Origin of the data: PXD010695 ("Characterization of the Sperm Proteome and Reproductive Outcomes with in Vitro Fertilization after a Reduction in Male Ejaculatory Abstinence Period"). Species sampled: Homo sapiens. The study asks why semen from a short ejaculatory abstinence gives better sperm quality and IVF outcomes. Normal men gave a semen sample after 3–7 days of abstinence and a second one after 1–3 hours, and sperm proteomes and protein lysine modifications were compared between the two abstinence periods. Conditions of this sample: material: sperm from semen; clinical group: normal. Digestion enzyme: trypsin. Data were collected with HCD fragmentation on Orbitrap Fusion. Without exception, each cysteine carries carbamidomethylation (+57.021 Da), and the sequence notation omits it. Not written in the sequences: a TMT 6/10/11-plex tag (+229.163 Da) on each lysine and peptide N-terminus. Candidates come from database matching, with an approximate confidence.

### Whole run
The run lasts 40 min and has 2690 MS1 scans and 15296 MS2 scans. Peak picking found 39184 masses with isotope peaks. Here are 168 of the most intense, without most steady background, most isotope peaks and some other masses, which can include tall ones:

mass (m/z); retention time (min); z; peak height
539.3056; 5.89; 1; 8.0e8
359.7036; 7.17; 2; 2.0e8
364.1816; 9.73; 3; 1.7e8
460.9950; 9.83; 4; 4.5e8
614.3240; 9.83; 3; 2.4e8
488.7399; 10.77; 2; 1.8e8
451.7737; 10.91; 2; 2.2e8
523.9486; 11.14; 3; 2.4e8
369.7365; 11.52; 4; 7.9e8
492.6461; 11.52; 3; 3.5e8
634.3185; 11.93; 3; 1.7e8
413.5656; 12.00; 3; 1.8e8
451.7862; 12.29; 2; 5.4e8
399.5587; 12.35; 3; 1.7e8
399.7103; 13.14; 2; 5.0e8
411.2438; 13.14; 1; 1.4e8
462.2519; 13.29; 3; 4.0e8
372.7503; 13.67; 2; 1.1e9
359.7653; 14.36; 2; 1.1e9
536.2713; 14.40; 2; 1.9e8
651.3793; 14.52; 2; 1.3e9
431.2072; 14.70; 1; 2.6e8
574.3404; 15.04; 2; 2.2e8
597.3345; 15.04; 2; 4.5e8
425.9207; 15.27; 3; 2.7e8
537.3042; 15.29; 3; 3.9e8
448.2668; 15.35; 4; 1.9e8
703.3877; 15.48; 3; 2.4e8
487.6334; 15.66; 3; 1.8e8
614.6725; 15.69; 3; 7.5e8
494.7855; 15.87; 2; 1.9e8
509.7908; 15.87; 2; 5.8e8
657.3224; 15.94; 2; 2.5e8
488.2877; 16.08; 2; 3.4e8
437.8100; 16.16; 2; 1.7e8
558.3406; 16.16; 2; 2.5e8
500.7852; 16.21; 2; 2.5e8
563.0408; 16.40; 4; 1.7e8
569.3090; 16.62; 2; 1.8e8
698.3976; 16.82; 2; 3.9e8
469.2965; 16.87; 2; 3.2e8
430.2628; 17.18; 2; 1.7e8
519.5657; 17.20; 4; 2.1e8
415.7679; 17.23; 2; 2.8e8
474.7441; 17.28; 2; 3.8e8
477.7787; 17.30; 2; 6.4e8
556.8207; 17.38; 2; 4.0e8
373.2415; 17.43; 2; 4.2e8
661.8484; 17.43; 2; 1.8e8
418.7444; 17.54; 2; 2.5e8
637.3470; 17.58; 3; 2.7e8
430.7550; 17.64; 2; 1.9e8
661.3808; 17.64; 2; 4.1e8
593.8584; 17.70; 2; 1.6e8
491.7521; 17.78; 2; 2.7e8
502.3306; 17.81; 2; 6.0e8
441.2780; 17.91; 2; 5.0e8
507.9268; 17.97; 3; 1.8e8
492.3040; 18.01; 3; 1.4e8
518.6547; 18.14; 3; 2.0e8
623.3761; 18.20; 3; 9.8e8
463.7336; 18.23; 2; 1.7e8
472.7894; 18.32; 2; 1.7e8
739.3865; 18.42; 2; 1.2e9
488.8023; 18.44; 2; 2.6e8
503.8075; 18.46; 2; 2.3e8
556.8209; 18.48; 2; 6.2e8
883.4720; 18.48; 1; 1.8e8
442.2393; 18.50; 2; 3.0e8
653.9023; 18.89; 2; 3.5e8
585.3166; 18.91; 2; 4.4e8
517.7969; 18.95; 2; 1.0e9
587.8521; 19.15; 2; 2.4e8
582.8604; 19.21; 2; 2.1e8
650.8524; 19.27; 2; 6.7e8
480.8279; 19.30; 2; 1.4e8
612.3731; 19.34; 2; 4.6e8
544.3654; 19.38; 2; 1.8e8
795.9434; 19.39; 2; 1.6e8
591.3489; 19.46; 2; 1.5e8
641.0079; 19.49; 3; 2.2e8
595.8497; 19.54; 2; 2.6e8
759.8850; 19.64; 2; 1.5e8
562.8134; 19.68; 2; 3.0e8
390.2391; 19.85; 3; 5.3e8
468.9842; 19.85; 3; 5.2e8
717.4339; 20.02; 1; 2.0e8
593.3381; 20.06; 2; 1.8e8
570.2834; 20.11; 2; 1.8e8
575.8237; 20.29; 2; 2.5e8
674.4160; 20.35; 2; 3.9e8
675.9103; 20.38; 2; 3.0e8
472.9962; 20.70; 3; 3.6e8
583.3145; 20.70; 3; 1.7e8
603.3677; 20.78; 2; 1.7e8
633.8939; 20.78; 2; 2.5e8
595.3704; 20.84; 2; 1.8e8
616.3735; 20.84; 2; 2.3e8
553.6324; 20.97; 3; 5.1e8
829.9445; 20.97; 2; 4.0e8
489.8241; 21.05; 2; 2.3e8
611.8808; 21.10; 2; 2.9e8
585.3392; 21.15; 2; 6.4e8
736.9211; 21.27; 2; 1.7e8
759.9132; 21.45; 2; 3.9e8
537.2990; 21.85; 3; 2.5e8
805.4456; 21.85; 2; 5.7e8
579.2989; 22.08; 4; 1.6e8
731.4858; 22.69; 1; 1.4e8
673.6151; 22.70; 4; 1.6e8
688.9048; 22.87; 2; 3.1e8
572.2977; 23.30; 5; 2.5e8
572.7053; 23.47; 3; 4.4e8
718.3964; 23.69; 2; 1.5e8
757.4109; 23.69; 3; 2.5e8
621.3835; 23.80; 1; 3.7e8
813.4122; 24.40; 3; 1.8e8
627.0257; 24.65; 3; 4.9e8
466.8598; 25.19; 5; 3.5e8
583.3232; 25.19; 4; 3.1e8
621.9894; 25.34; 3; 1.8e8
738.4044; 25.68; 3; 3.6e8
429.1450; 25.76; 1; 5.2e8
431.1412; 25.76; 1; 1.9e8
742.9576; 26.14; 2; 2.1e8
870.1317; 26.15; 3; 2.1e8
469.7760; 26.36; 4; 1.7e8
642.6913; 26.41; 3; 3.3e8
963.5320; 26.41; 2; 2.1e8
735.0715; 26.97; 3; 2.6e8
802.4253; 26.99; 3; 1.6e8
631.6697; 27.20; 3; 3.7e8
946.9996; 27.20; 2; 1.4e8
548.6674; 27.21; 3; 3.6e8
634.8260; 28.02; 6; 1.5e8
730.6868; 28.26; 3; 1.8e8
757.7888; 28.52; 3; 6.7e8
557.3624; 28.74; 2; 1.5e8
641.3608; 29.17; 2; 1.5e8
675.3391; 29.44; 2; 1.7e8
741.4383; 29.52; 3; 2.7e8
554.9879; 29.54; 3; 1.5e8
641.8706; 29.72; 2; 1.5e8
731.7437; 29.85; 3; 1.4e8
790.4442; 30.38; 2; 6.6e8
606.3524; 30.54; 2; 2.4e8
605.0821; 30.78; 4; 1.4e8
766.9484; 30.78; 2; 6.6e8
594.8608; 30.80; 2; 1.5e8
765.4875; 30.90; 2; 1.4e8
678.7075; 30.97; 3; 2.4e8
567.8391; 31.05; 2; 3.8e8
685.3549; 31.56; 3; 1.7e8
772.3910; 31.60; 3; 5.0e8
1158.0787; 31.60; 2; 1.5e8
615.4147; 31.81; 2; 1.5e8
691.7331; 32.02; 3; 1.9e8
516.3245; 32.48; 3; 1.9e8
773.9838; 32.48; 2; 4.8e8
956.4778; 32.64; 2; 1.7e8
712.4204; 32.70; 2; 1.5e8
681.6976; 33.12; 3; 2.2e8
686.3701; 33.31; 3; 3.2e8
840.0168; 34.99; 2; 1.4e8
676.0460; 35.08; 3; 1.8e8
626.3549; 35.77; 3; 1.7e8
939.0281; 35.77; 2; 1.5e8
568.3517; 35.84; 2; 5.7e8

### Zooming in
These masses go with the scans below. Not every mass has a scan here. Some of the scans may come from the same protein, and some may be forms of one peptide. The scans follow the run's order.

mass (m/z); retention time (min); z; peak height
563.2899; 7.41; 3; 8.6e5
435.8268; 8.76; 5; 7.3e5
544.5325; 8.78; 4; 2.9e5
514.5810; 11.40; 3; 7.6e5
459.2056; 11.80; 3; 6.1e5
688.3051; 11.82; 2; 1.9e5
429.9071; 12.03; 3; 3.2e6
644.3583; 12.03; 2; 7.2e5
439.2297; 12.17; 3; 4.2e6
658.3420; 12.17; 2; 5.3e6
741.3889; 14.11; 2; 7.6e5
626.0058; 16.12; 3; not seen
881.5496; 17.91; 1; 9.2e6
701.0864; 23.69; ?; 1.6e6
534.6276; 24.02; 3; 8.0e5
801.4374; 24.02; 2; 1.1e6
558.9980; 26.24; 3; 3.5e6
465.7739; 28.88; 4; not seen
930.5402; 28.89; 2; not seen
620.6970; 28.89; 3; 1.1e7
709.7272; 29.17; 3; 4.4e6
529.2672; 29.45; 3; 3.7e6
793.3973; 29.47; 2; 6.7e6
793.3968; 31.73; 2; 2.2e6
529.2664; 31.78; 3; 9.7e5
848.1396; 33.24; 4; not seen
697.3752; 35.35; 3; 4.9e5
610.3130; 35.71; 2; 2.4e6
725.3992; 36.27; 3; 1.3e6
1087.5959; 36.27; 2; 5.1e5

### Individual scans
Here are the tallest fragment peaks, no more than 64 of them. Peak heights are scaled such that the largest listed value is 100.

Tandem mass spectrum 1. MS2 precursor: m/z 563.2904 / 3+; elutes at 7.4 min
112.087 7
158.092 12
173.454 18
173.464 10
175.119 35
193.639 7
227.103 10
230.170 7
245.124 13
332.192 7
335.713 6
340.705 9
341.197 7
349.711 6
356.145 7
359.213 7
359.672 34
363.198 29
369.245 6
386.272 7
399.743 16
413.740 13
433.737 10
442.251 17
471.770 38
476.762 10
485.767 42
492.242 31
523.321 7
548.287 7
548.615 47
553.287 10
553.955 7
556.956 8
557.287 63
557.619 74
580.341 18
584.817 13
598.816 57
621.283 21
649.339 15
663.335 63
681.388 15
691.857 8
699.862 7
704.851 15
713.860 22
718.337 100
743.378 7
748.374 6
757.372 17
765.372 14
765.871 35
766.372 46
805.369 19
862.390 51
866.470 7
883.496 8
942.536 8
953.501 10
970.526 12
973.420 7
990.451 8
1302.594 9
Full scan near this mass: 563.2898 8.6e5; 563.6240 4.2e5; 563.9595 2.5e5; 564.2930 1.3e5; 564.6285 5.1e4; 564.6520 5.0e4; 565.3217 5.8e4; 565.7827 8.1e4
Ranked matches:
1) RPGGTQGSPEETSR: 99%
Source protein: Transmembrane protein 143 (TMEM143, Q96AN5)
Peaks accounted for:
175.119,y1
363.198,y3
492.242,y4
621.283,y5
718.337,y6
359.672,y6^2+
805.369,y7
862.390,y8
990.451,y9
1302.594,y13
386.272,b1
193.639,b1^2+
349.711,b5^2+
413.740,b6^2+
883.496,b7
442.251,b7^2+
970.526,b8
485.767,b8^2+
598.816,b10^2+
663.335,b11^2+
713.860,b12^2+
757.372,b13^2+
158.092,y1-NH3
245.124,y2-NH3
973.420,y9-NH3
523.321,b3-NH3
580.341,b4-NH3
681.388,b5-NH3
340.705,b5-H2O^2+
341.197,b5-NH3^2+
866.470,b7-NH3
433.737,b7-NH3^2+
953.501,b8-NH3
476.762,b8-H2O^2+
704.851,b12-H2O^2+
748.374,b13-H2O^2+
942.536,a8
557.287,prec-H2O^3+
557.619,prec-NH3^3+
227.103,PE internal
356.145,PEE internal
112.087,immonium R-NH3
230.170,cleaved tag

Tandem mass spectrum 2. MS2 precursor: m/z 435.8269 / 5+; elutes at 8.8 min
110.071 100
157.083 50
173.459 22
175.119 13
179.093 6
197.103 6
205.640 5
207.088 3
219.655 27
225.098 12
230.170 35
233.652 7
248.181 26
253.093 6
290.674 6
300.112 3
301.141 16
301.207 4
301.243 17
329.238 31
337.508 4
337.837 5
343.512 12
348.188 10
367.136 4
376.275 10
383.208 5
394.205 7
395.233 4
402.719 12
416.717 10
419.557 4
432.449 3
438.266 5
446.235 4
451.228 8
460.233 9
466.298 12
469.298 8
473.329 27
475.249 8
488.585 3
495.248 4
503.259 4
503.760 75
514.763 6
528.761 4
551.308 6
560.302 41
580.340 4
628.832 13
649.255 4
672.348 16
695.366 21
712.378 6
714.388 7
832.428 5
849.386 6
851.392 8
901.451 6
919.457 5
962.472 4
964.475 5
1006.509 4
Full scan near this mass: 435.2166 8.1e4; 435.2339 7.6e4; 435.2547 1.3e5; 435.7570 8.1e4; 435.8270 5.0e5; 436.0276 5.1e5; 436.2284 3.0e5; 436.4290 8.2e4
Ranked matches:
1) VHNDHSHLGCCRPK: 99%
Source protein: Spermatogenesis-associated protein 6 (SPATA6, Q9NWH7)
Peaks accounted for:
376.275,y1
473.329,y2
395.233,y4^2+
475.249,y5^2+
1006.509,y6
503.760,y6^2+
560.302,y7^2+
628.832,y8^2+
419.557,y8^3+
672.348,y9^2+
329.238,b1
466.298,b2
233.652,b2^2+
580.340,b3
290.674,b3^2+
695.366,b4
348.188,b4^2+
832.428,b5
416.717,b5^2+
919.457,b6
460.233,b6^2+
528.761,b7^2+
495.248,y6-NH3^2+
901.451,b6-H2O
451.228,b6-H2O^2+
301.243,a1
197.103,HS-CO internal
207.088,HS-H2O internal
225.098,HS internal
253.093,DH internal
367.136,HND internal
110.071,immonium H
230.170,cleaved tag

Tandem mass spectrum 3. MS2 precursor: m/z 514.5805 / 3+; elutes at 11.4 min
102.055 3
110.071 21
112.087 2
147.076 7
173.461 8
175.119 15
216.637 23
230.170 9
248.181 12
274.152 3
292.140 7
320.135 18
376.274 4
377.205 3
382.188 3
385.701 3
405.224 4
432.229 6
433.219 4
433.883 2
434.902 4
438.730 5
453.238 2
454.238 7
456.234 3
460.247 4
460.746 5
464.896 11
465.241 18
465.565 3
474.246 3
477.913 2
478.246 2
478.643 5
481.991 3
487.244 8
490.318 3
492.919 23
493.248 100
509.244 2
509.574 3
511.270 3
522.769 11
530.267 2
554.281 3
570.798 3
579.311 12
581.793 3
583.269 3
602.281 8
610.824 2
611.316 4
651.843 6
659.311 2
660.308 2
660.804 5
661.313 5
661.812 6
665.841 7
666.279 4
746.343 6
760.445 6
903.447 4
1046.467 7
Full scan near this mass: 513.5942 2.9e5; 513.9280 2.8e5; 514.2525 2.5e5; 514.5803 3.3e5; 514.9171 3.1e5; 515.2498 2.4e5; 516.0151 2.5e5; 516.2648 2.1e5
Ranked matches:
1) M(ox)CELSEDTRR: 90%
Source protein: Spermatogenesis-associated protein 6 (SPATA6, Q9NWH7)
Peaks accounted for:
175.119,y1
216.637,y3^2+
274.152,y4^2+
382.188,y6^2+
438.730,y7^2+
583.269,y9^2+
377.205,b1
666.279,b3
530.267,y4-NH3
659.311,y5-NH3
746.343,y6-NH3
602.281,b3-CH4SO
1046.467,b7-CH4SO
509.244,a2
493.248,prec-CH4SO^3+
102.055,immonium E
112.087,immonium R-NH3
230.170,cleaved tag

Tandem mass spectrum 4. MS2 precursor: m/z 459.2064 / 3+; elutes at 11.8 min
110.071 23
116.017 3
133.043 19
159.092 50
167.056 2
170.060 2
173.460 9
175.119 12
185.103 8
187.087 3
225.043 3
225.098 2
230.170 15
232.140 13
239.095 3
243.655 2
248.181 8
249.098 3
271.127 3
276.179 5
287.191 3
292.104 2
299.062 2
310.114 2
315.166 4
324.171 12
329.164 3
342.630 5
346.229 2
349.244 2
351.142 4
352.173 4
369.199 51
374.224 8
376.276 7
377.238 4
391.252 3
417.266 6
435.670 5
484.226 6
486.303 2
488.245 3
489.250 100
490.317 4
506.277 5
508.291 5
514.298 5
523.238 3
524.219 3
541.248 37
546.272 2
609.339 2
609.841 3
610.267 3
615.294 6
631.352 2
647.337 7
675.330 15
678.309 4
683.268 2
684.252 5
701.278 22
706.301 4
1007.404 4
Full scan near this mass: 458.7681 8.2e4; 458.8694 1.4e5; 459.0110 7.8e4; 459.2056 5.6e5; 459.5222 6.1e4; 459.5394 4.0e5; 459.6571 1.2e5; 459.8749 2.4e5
Ranked matches:
1) GSDWCGDHGR: 99%
Source protein: Lysozyme-like protein 4 (LYZL4, Q96KX0)
Peaks accounted for:
175.119,y1
232.140,y2
369.199,y3
185.103,y3^2+
484.226,y4
541.248,y5
271.127,y5^2+
701.278,y6
351.142,y6^2+
287.191,b1
374.224,b2
489.250,b3
675.330,b4
1007.404,b7
352.173,y3-NH3
523.238,y5-H2O
524.219,y5-NH3
683.268,y6-H2O
684.252,y6-NH3
342.630,y6-NH3^2+
435.670,y7-NH3^2+
346.229,a2
647.337,a4
310.114,GDH internal
110.071,immonium H
133.043,immonium C(cam)
159.092,immonium W
230.170,cleaved tag

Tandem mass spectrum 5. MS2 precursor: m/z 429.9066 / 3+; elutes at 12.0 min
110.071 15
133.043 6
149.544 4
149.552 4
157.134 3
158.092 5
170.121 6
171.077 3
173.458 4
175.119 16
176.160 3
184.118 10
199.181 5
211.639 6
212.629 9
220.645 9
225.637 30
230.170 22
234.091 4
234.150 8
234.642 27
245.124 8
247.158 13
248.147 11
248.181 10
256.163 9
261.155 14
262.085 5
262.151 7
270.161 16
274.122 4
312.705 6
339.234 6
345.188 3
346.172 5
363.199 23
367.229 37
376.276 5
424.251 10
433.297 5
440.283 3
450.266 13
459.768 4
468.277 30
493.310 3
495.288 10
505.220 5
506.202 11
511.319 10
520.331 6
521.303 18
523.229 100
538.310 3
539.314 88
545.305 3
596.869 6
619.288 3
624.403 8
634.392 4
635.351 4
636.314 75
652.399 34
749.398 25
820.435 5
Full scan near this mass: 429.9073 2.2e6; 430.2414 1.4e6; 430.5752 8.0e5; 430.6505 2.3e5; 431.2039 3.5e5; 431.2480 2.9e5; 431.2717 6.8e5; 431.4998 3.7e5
Ranked matches:
1) HTAIICTSR: 99%
Source protein: Trafficking protein particle complex subunit 8 (TRAPPC8, Q9Y2L5)
Peaks accounted for:
175.119,y1
262.151,y2
363.199,y3
523.229,y4
636.314,y5
749.398,y6
820.435,y7
367.229,b1
184.118,b1^2+
468.277,b2
234.642,b2^2+
539.314,b3
270.161,b3^2+
652.399,b4
158.092,y1-NH3
245.124,y2-NH3
345.188,y3-H2O
346.172,y3-NH3
505.220,y4-H2O
506.202,y4-NH3
619.288,y5-NH3
450.266,b2-H2O
225.637,b2-H2O^2+
521.303,b3-H2O
261.155,b3-H2O^2+
634.392,b4-H2O
339.234,a1
440.283,a2
511.319,a3
624.403,a4
234.091,CT-CO internal
262.085,CT internal
274.122,IC internal
110.071,immonium H
133.043,immonium C(cam)
230.170,cleaved tag

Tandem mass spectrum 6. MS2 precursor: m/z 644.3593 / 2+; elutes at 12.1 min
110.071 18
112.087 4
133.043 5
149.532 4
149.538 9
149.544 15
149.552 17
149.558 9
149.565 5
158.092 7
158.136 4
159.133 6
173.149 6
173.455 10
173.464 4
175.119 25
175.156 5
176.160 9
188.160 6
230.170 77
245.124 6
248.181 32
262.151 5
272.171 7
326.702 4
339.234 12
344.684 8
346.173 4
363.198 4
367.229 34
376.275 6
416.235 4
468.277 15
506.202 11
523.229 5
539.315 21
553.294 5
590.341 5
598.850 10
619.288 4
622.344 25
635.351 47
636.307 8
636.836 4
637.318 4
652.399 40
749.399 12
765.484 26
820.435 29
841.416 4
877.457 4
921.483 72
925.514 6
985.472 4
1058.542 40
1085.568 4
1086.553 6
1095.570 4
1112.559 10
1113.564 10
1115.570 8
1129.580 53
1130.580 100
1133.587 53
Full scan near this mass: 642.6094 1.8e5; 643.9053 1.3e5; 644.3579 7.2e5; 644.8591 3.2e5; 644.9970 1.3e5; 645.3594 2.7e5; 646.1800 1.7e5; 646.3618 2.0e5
The same neutral mass as scan 5, in a different charge state and at about the same time. Recurring here: that scan's b3, b4, y1, y2, y3, y4, y6 and y7.
Ranked matches:
1) HTAIICTSR: 90%
Source protein: Trafficking protein particle complex subunit 8 (TRAPPC8, Q9Y2L5)
Peaks accounted for:
175.119,y1
262.151,y2
363.198,y3
523.229,y4
749.399,y6
820.435,y7
921.483,y8
367.229,b1
468.277,b2
539.315,b3
652.399,b4
326.702,b4^2+
765.484,b5
925.514,b6
158.092,y1-NH3
245.124,y2-NH3
346.173,y3-NH3
506.202,y4-NH3
619.288,y5-NH3
339.234,a1
635.351,prec-H2O^2+
110.071,immonium H
112.087,immonium R-NH3
133.043,immonium C(cam)
230.170,cleaved tag

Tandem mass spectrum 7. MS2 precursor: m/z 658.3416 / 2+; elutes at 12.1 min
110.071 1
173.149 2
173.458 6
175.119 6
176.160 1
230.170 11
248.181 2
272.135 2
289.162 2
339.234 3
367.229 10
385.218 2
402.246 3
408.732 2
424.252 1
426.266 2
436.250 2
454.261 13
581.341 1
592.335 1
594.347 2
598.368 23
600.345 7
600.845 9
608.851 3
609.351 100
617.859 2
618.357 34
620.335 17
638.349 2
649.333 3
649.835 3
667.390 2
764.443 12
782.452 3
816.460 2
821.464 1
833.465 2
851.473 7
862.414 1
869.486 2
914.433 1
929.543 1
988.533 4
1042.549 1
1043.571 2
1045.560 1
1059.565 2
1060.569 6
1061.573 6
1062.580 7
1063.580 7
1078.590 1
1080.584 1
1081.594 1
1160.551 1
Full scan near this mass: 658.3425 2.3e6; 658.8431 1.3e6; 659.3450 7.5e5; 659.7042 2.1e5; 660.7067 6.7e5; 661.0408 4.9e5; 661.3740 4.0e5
Ranked matches:
1) HSPS(ph)PVLNR: 99%
Source protein: Spermatogenesis-associated protein 6 (SPATA6, Q9NWH7)
Peaks accounted for:
175.119,y1
289.162,y2
402.246,y3
598.368,y5
862.414,y7
367.229,b1
454.261,b2
914.433,b6
272.135,y2-NH3
385.218,y3-NH3
581.341,y5-NH3
667.390,y6-H3PO4
764.443,y7-H3PO4
851.473,y8-H3PO4
436.250,b2-H2O
620.335,b4-H3PO4
816.460,b6-H3PO4
408.732,b6-H3PO4^2+
929.543,b7-H3PO4
339.234,a1
426.266,a2
609.351,prec-H3PO4^2+
649.333,prec-H2O^2+
424.252,PVLN internal
110.071,immonium H
230.170,cleaved tag
649.835,prec-H2O^2+ iso1

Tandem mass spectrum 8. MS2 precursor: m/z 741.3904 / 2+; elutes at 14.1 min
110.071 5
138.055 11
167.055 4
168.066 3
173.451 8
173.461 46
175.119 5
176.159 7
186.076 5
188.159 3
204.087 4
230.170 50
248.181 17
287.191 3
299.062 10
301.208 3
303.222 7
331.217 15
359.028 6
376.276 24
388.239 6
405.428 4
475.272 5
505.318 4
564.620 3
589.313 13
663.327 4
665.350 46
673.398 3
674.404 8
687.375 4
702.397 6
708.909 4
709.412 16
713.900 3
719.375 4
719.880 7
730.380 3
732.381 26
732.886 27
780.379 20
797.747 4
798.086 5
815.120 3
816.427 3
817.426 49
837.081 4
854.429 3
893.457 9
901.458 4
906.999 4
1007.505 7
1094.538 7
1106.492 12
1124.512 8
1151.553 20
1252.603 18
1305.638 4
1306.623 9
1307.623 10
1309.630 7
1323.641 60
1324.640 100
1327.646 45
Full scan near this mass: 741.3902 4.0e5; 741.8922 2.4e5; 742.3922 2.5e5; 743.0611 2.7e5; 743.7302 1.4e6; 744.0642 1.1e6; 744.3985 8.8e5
Ranked matches:
1) TGSNIDCEK: 99%
Source protein: Caspase-9 (CASP9, P55211)
Peaks accounted for:
376.276,y1
505.318,y2
665.350,y3
780.379,y4
893.457,y5
1007.505,y6
1094.538,y7
1151.553,y8
331.217,b1
388.239,b2
475.272,b3
589.313,b4
702.397,b5
817.426,b6
1106.492,b8
303.222,a1
674.404,a5
732.381,prec-H2O^2+
230.170,cleaved tag
732.886,prec-H2O^2+ iso1

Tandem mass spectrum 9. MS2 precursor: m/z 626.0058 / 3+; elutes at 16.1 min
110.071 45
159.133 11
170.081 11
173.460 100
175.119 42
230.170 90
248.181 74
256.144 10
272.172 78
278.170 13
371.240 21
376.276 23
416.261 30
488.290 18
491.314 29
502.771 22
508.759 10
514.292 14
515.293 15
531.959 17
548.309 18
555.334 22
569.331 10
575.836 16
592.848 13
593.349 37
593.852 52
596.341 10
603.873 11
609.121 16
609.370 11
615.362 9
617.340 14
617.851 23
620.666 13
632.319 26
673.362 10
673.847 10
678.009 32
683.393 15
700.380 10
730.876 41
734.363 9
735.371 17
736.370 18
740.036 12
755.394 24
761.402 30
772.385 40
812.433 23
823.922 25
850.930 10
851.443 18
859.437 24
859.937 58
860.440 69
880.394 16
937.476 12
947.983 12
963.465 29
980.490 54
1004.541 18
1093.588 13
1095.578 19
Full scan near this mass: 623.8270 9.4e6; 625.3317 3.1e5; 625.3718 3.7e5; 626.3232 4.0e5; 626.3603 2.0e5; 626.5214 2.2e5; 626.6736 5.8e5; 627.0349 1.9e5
Ranked matches:
1) HFEEESKDLAGR: 99%
Source protein: Golgin subfamily A member 6C (GOLGA6C, A6NDK9) (or a close relative)
Peaks accounted for:
175.119,y1
416.261,y4
488.290,y7^2+
617.340,y9^2+
755.394,y11^2+
514.292,b2
772.385,b4
673.362,b7^2+
730.876,b8^2+
851.443,b11^2+
110.071,immonium H
230.170,cleaved tag

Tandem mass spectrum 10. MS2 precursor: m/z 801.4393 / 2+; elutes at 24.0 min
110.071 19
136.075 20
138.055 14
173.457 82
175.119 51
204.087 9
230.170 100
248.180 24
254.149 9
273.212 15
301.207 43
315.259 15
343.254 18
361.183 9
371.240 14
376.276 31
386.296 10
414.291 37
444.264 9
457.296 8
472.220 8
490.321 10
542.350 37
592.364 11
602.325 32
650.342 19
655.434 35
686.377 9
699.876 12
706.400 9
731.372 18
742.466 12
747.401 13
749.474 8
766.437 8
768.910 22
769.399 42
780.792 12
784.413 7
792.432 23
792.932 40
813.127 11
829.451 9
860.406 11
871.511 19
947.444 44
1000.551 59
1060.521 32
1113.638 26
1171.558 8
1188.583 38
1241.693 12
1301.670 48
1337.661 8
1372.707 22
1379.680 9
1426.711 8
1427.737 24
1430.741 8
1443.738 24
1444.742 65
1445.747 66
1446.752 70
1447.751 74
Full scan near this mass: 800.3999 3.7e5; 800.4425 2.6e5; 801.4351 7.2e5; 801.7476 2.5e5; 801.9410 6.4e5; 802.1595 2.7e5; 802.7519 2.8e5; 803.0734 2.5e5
Ranked matches:
1) ALQISEEIQGER: 99%
Source protein: Tetratricopeptide repeat protein 19, mitochondrial (TTC19, Q6DKK2)
Peaks accounted for:
175.119,y1
361.183,y3
602.325,y5
731.372,y6
860.406,y7
947.444,y8
1060.521,y9
1188.583,y10
1301.670,y11
301.207,b1
414.291,b2
542.350,b3
655.434,b4
742.466,b5
871.511,b6
1000.551,b7
1113.638,b8
1241.693,b9
472.220,y4-NH3
1171.558,y10-NH3
273.212,a1
386.296,a2
792.432,prec-H2O^2+
792.932,prec-NH3^2+
230.170,cleaved tag

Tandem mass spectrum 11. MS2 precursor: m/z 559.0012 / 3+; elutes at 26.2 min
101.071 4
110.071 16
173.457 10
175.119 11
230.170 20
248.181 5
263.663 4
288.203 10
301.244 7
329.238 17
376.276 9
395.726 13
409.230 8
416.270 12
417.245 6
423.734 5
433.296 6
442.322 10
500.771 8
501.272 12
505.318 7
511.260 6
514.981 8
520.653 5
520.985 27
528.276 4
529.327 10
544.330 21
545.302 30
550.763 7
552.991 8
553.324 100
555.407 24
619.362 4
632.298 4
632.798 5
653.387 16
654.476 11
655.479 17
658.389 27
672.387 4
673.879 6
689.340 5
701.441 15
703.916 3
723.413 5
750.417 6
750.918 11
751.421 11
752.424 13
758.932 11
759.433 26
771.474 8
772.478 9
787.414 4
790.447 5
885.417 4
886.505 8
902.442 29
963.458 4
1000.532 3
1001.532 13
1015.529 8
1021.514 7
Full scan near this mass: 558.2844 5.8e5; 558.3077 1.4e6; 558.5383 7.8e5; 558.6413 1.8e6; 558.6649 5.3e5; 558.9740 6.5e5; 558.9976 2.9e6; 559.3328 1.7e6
Ranked matches:
1) FIYHLAPVEK: 90%
Source protein: Spermatogenesis-associated protein 6 (SPATA6, Q9NWH7)
Peaks accounted for:
376.276,y1
505.318,y2
701.441,y4
772.478,y5
653.387,b3
790.447,b4
395.726,b4^2+
553.324,prec-NH3^3+
110.071,immonium H
230.170,cleaved tag

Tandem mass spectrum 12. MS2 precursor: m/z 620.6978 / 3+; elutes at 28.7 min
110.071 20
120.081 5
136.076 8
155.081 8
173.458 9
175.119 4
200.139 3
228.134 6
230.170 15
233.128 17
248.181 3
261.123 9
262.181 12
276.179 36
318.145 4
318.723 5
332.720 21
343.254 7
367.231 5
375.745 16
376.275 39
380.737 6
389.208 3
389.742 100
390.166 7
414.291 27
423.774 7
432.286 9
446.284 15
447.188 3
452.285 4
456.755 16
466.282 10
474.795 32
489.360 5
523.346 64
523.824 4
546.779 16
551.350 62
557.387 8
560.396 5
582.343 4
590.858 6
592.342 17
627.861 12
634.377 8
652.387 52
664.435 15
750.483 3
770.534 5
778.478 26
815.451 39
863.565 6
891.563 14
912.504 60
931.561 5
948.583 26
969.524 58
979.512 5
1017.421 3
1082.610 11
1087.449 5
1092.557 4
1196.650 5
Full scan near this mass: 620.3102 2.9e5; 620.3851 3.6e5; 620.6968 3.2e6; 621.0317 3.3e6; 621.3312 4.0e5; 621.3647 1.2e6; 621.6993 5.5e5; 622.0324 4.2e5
Ranked matches:
1) LAHLNLGPYEFK: 99%
Source protein: Spermatogenesis-associated protein 6 (SPATA6, Q9NWH7)
Peaks accounted for:
376.275,y1
523.346,y2
652.387,y3
815.451,y4
912.504,y5
456.755,y5^2+
969.524,y6
1082.610,y7
1196.650,y8
343.254,b1
414.291,b2
551.350,b3
276.179,b3^2+
664.435,b4
332.720,b4^2+
778.478,b5
389.742,b5^2+
891.563,b6
446.284,b6^2+
948.583,b7
474.795,b7^2+
634.377,y3-H2O
380.737,b5-H2O^2+
931.561,b7-NH3
466.282,b7-NH3^2+
750.483,a5
863.565,a6
155.081,GP internal
200.139,LN-CO internal
228.134,LN internal
233.128,PY-CO internal
261.123,PY internal
318.145,GPY internal
390.166,PYE internal
447.188,GPYE internal
110.071,immonium H
120.081,immonium F
136.076,immonium Y
230.170,cleaved tag

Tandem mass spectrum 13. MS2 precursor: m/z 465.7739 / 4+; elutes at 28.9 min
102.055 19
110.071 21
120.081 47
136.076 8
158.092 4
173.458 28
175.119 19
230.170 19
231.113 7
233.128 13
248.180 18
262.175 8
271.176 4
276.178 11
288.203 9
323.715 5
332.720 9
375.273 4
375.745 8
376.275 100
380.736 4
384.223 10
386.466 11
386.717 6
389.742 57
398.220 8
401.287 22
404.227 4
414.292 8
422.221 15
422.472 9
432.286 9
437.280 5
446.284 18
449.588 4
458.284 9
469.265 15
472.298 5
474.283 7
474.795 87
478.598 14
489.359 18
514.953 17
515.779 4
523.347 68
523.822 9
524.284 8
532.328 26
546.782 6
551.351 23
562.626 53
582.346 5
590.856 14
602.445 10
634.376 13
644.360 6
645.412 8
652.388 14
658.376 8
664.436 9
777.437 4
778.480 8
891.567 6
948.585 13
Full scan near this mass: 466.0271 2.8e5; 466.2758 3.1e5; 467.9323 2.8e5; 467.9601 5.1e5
Same neutral mass as scan 12, in a different charge state and at about the same time. The peaks in common include that scan's b5^2+, b6, b6^2+, b7, b7^2+, y1, y2 and y3.
Ranked matches:
1) LAHLNLGPYEFK: 99%
Source protein: Spermatogenesis-associated protein 6 (SPATA6, Q9NWH7)
Peaks accounted for:
376.275,y1
523.347,y2
262.175,y2^2+
652.388,y3
414.292,b2
551.351,b3
276.178,b3^2+
664.436,b4
332.720,b4^2+
778.480,b5
389.742,b5^2+
891.567,b6
446.284,b6^2+
948.585,b7
474.795,b7^2+
634.376,y3-H2O
323.715,b4-H2O^2+
380.736,b5-H2O^2+
437.280,b6-H2O^2+
102.055,immonium E
110.071,immonium H
120.081,immonium F
136.076,immonium Y
230.170,cleaved tag

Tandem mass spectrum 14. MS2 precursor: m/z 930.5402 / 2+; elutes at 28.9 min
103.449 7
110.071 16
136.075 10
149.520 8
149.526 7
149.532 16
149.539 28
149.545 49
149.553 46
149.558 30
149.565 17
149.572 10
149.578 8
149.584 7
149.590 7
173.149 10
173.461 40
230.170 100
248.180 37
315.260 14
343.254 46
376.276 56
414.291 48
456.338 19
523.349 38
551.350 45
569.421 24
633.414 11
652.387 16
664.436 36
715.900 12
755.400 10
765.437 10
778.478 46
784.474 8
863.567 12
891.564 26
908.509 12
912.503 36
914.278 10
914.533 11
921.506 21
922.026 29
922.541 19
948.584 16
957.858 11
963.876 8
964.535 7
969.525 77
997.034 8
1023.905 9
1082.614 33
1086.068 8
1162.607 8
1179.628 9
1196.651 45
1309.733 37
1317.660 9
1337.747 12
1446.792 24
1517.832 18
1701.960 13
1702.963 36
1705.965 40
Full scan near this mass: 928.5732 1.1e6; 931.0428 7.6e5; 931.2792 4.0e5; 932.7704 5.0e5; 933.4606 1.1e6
The same neutral mass as scan 13, in a different charge state and at about the same time. Recurring here: scan 13's b3, b4, b5, b6, b7, y1, y2 and y3.
Ranked matches:
1) LAHLNLGPYEFK: 99%
Source protein: Spermatogenesis-associated protein 6 (SPATA6, Q9NWH7)
Peaks accounted for:
376.276,y1
523.349,y2
652.387,y3
912.503,y5
969.525,y6
1082.614,y7
1196.651,y8
1309.733,y9
1446.792,y10
1517.832,y11
343.254,b1
414.291,b2
551.350,b3
664.436,b4
778.478,b5
891.564,b6
948.584,b7
1337.747,b10
1179.628,y8-NH3
315.260,a1
863.567,a6
922.026,prec-NH3^2+
110.071,immonium H
136.075,immonium Y
230.170,cleaved tag

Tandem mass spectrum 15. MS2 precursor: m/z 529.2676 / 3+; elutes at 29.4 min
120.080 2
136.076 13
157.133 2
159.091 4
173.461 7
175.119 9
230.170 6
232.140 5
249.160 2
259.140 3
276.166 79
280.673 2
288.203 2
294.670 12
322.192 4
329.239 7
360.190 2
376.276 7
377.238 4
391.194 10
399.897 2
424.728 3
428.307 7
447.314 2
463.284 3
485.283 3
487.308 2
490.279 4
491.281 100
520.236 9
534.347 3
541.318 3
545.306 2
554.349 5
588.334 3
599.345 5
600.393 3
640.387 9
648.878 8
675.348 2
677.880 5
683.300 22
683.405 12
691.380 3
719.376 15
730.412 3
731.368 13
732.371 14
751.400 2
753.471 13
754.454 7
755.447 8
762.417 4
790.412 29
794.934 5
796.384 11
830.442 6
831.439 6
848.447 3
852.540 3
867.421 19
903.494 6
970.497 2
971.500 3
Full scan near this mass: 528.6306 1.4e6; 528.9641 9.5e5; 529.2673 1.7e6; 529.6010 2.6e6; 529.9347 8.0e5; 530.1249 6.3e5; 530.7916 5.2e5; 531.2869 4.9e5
Ranked matches:
1) FNPMAIYEN(deam)TR: 99%
Source protein: Lysozyme-like protein 4 (LYZL4, Q96KX0)
Peaks accounted for:
175.119,y1
276.166,y2
391.194,y3
520.236,y4
683.300,y5
796.384,y6
867.421,y7
377.238,b1
491.281,b2
588.334,b3
719.376,b4
790.412,b5
903.494,b6
259.140,y2-NH3
463.284,a2
691.380,a4
762.417,a5
120.080,immonium F
136.076,immonium Y
230.170,cleaved tag

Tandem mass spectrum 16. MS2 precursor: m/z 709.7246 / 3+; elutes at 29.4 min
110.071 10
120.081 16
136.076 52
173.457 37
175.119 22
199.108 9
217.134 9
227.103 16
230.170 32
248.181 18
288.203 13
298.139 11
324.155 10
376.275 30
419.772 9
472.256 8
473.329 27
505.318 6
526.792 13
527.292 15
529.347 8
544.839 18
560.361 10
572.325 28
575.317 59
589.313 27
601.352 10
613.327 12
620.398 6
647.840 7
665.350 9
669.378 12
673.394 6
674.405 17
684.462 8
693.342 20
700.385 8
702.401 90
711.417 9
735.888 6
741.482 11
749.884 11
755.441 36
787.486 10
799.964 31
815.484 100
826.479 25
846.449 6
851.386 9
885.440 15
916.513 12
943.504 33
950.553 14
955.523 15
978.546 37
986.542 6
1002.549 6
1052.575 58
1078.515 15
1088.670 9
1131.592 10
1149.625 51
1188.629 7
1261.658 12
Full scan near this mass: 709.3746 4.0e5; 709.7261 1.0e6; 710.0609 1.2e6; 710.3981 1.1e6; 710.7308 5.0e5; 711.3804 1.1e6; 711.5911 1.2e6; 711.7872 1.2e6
Ranked matches:
1) NTSGLLYPPEAPELQIR: 99%
Source protein: Trafficking protein particle complex subunit 8 (TRAPPC8, Q9Y2L5)
Peaks accounted for:
175.119,y1
288.203,y2
529.347,y4
755.441,y6
826.479,y7
955.523,y8
1052.575,y9
526.792,y9^2+
1149.625,y10
575.317,y10^2+
589.313,b4
702.401,b5
815.484,b6
978.546,b7
647.840,y11-H2O^2+
674.405,a5
787.486,a6
950.553,a7
199.108,PE-CO internal
227.103,PE internal
298.139,PEA internal
324.155,PPE internal
136.076,immonium Y
230.170,cleaved tag
527.292,y9^2+ iso1
Apparently also in the isolation window: CLGISLEELR [z=2] - b4 673.394, y8 916.513, b7 1002.549, b8 1131.592

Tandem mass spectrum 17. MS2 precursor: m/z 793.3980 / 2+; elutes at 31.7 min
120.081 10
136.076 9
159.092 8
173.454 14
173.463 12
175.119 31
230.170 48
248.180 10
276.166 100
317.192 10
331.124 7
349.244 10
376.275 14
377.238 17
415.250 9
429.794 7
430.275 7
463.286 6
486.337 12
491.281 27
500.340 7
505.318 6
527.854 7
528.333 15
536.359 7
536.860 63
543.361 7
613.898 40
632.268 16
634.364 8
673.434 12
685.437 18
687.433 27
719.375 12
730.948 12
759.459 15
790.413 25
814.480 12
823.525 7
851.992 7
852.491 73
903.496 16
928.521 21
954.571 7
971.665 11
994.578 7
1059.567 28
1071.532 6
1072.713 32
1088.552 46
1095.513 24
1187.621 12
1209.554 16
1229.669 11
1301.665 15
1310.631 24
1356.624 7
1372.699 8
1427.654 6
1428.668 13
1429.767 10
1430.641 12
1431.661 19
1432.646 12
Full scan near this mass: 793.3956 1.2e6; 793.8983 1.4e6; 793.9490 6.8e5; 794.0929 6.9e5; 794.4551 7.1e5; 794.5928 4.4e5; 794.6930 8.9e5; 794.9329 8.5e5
The same neutral mass as scan 15, in a different charge state, but 2 min later. Shared peaks include scan 15's b1, b2, b4, b5, b6, y1 and y2.
Ranked matches:
1) FNPMAIYEN(deam)TR: 99%
Source protein: Lysozyme-like protein 4 (LYZL4, Q96KX0)
Peaks accounted for:
175.119,y1
276.166,y2
1095.513,y9
1209.554,y10
377.238,b1
491.281,b2
719.375,b4
790.413,b5
903.496,b6
1310.631,b9
349.244,a1
463.286,a2
120.081,immonium F
136.076,immonium Y
230.170,cleaved tag

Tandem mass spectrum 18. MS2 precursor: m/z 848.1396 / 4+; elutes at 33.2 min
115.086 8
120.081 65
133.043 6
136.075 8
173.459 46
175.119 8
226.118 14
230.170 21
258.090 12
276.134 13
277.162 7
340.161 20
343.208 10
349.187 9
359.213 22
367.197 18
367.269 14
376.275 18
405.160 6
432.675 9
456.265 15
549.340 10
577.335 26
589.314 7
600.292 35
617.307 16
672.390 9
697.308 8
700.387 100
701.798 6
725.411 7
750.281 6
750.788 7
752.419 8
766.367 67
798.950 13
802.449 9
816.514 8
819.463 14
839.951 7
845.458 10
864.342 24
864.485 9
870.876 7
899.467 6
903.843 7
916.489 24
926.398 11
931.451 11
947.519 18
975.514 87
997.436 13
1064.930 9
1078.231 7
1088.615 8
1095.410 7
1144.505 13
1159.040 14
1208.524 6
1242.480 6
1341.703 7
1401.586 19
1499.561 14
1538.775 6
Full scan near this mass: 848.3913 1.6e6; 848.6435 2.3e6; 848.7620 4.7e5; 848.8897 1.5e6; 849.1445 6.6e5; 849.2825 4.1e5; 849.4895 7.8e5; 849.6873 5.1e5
Ranked matches: unassigned

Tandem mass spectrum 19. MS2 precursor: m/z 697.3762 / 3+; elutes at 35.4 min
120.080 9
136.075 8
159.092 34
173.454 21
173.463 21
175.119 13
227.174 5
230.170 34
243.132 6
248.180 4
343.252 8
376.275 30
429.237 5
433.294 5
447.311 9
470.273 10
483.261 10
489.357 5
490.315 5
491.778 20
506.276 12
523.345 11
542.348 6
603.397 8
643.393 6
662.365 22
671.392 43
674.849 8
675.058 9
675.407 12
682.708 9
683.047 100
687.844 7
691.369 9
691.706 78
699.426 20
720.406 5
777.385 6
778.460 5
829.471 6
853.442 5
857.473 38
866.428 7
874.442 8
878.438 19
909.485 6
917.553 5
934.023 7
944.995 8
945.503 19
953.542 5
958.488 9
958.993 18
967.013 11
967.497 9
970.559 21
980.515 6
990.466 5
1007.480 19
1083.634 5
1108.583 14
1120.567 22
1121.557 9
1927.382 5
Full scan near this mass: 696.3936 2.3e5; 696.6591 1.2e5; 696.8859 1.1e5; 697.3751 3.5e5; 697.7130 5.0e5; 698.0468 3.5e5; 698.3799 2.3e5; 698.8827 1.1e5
Ranked matches:
1) ALQEWILETDGVSLMR: 98%
Source protein: DNA-directed RNA polymerase II subunit RPB1 (POLR2A, P24928)
Peaks accounted for:
175.119,y1
506.276,y4
662.365,y6
777.385,y7
878.438,y8
1007.480,y9
1120.567,y10
542.348,b3
671.392,b4
857.473,b5
970.559,b6
1083.634,b7
990.466,y9-NH3
643.393,a4
829.471,a5
691.369,prec-H2O^3+
691.706,prec-NH3^3+
159.092,immonium W
230.170,cleaved tag

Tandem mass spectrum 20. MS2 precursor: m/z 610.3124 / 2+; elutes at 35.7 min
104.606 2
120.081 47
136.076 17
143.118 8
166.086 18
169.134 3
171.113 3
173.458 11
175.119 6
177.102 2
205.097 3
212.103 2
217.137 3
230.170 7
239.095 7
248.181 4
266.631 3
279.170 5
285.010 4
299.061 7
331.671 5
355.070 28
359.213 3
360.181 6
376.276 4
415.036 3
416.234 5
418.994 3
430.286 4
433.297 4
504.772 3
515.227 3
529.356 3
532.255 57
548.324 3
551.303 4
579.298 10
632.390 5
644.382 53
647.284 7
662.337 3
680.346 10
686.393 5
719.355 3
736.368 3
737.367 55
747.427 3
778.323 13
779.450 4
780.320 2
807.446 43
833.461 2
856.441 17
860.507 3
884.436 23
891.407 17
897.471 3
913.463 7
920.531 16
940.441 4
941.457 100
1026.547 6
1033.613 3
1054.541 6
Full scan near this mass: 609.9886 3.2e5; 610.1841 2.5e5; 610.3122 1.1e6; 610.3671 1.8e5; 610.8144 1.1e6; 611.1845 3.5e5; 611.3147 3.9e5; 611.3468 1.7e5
Ranked matches:
1) EGYTGFGLF: 99%
Source protein: Lysozyme-like protein 4 (LYZL4, Q96KX0)
Peaks accounted for:
166.086,y1
279.170,y2
359.213,b1
416.234,b2
579.298,b3
680.346,b4
737.367,b5
884.436,b6
941.457,b7
1054.541,b8
662.337,b4-H2O
719.355,b5-H2O
551.303,a3
856.441,a6
913.463,a7
1026.547,a8
143.118,GL-CO internal
171.113,GL internal
177.102,GF-CO internal
205.097,GF internal
120.081,immonium F
136.076,immonium Y
230.170,cleaved tag

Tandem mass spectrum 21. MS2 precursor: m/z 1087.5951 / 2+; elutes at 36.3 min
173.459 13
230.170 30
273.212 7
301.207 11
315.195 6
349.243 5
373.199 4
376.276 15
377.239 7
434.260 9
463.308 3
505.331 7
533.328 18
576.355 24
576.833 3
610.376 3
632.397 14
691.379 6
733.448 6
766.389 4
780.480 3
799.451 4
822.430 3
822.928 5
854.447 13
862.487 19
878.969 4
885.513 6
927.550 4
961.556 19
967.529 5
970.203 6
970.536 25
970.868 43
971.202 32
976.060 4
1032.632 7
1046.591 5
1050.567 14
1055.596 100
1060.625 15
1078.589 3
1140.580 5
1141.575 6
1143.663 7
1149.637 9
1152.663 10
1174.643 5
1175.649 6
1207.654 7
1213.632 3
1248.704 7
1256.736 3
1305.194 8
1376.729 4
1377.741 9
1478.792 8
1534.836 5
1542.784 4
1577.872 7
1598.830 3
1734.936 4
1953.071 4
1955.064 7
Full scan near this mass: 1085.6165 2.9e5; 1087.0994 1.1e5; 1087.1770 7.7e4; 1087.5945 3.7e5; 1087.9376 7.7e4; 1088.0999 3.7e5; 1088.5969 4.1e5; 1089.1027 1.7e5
Ranked matches:
1) FGVVTEVVM(ox)IYDAEK: 99%
Source protein: DAZ-associated protein 1 (DAZAP1, Q96EP5)
Peaks accounted for:
376.276,y1
576.355,y3
691.379,y4
854.447,y5
967.529,y6
1213.632,y8
1542.784,y11
377.239,b1
434.260,b2
533.328,b3
632.397,b4
733.448,b5
862.487,b6
961.556,b7
1060.625,b8
1207.654,b9
1598.830,b12
1050.567,y7-CH4SO
1149.637,y8-CH4SO
1248.704,y9-CH4SO
1377.741,y10-CH4SO
1478.792,y11-CH4SO
1577.872,y12-CH4SO
1143.663,b9-CH4SO
1534.836,b12-CH4SO
349.243,a1
505.331,a3
1032.632,a8
1055.596,prec-CH4SO^2+
1078.589,prec-H2O^2+
230.170,cleaved tag

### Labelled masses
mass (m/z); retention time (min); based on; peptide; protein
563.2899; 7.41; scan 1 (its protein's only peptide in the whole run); RPGGTQGSPEETSR; TMEM143 (rests on one peptide)
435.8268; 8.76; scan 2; VHNDHSHLGCCRPK; SPATA6
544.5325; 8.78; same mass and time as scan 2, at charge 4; VHNDHSHLGCCRPK; SPATA6
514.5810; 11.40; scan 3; M(ox)CELSEDTRR; SPATA6
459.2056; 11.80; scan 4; GSDWCGDHGR; LYZL4
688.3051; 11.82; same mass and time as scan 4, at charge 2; GSDWCGDHGR; LYZL4
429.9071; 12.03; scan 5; HTAIICTSR; TRAPPC8
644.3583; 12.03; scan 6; HTAIICTSR; TRAPPC8
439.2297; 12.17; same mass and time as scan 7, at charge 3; HSPS(ph)PVLNR; SPATA6
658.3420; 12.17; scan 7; HSPS(ph)PVLNR; SPATA6
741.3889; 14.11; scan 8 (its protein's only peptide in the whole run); TGSNIDCEK; CASP9 (rests on one peptide)
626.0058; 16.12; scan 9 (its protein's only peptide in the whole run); HFEEESKDLAGR; GOLGA6C (or a close relative) (rests on one peptide)
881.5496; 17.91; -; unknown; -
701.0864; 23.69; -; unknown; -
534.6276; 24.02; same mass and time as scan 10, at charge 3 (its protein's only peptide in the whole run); ALQISEEIQGER; TTC19 (rests on one peptide)
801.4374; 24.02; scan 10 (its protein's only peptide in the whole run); ALQISEEIQGER; TTC19 (rests on one peptide)
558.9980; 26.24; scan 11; FIYHLAPVEK; SPATA6
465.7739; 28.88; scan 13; LAHLNLGPYEFK; SPATA6
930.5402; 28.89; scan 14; LAHLNLGPYEFK; SPATA6
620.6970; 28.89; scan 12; LAHLNLGPYEFK; SPATA6
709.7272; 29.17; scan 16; NTSGLLYPPEAPELQIR; TRAPPC8
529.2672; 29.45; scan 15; FNPMAIYEN(deam)TR; LYZL4
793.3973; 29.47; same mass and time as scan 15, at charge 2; FNPMAIYEN(deam)TR; LYZL4
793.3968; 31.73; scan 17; FNPMAIYEN(deam)TR; LYZL4
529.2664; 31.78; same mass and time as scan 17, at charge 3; FNPMAIYEN(deam)TR; LYZL4
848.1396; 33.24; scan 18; unknown; -
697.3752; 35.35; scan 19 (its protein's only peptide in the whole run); ALQEWILETDGVSLMR; POLR2A (rests on one peptide)
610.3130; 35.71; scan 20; EGYTGFGLF; LYZL4
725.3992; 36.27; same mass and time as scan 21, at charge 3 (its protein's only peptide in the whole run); FGVVTEVVM(ox)IYDAEK; DAZAP1 (rests on one peptide)
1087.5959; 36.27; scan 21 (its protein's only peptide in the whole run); FGVVTEVVM(ox)IYDAEK; DAZAP1 (rests on one peptide)

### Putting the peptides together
- Scans 2, 3, 7, 11, 12, 13 and 14: 5 peptides of Spermatogenesis-associated protein 6 (SPATA6, Q9NWH7). These scans cover residues 165-174, 226-235, 237-248, 287-300 and 351-359 of its 488 residues.
- Scans 4, 15, 17 and 20: 3 peptides of Lysozyme-like protein 4 (LYZL4, Q96KX0). These scans cover residues 57-76 and 80-89 of its 146 residues.
- Scans 5, 6 and 16: 2 peptides of Trafficking protein particle complex subunit 8 (TRAPPC8, Q9Y2L5). These scans cover residues 408-424 and 1069-1077 of its 1435 residues.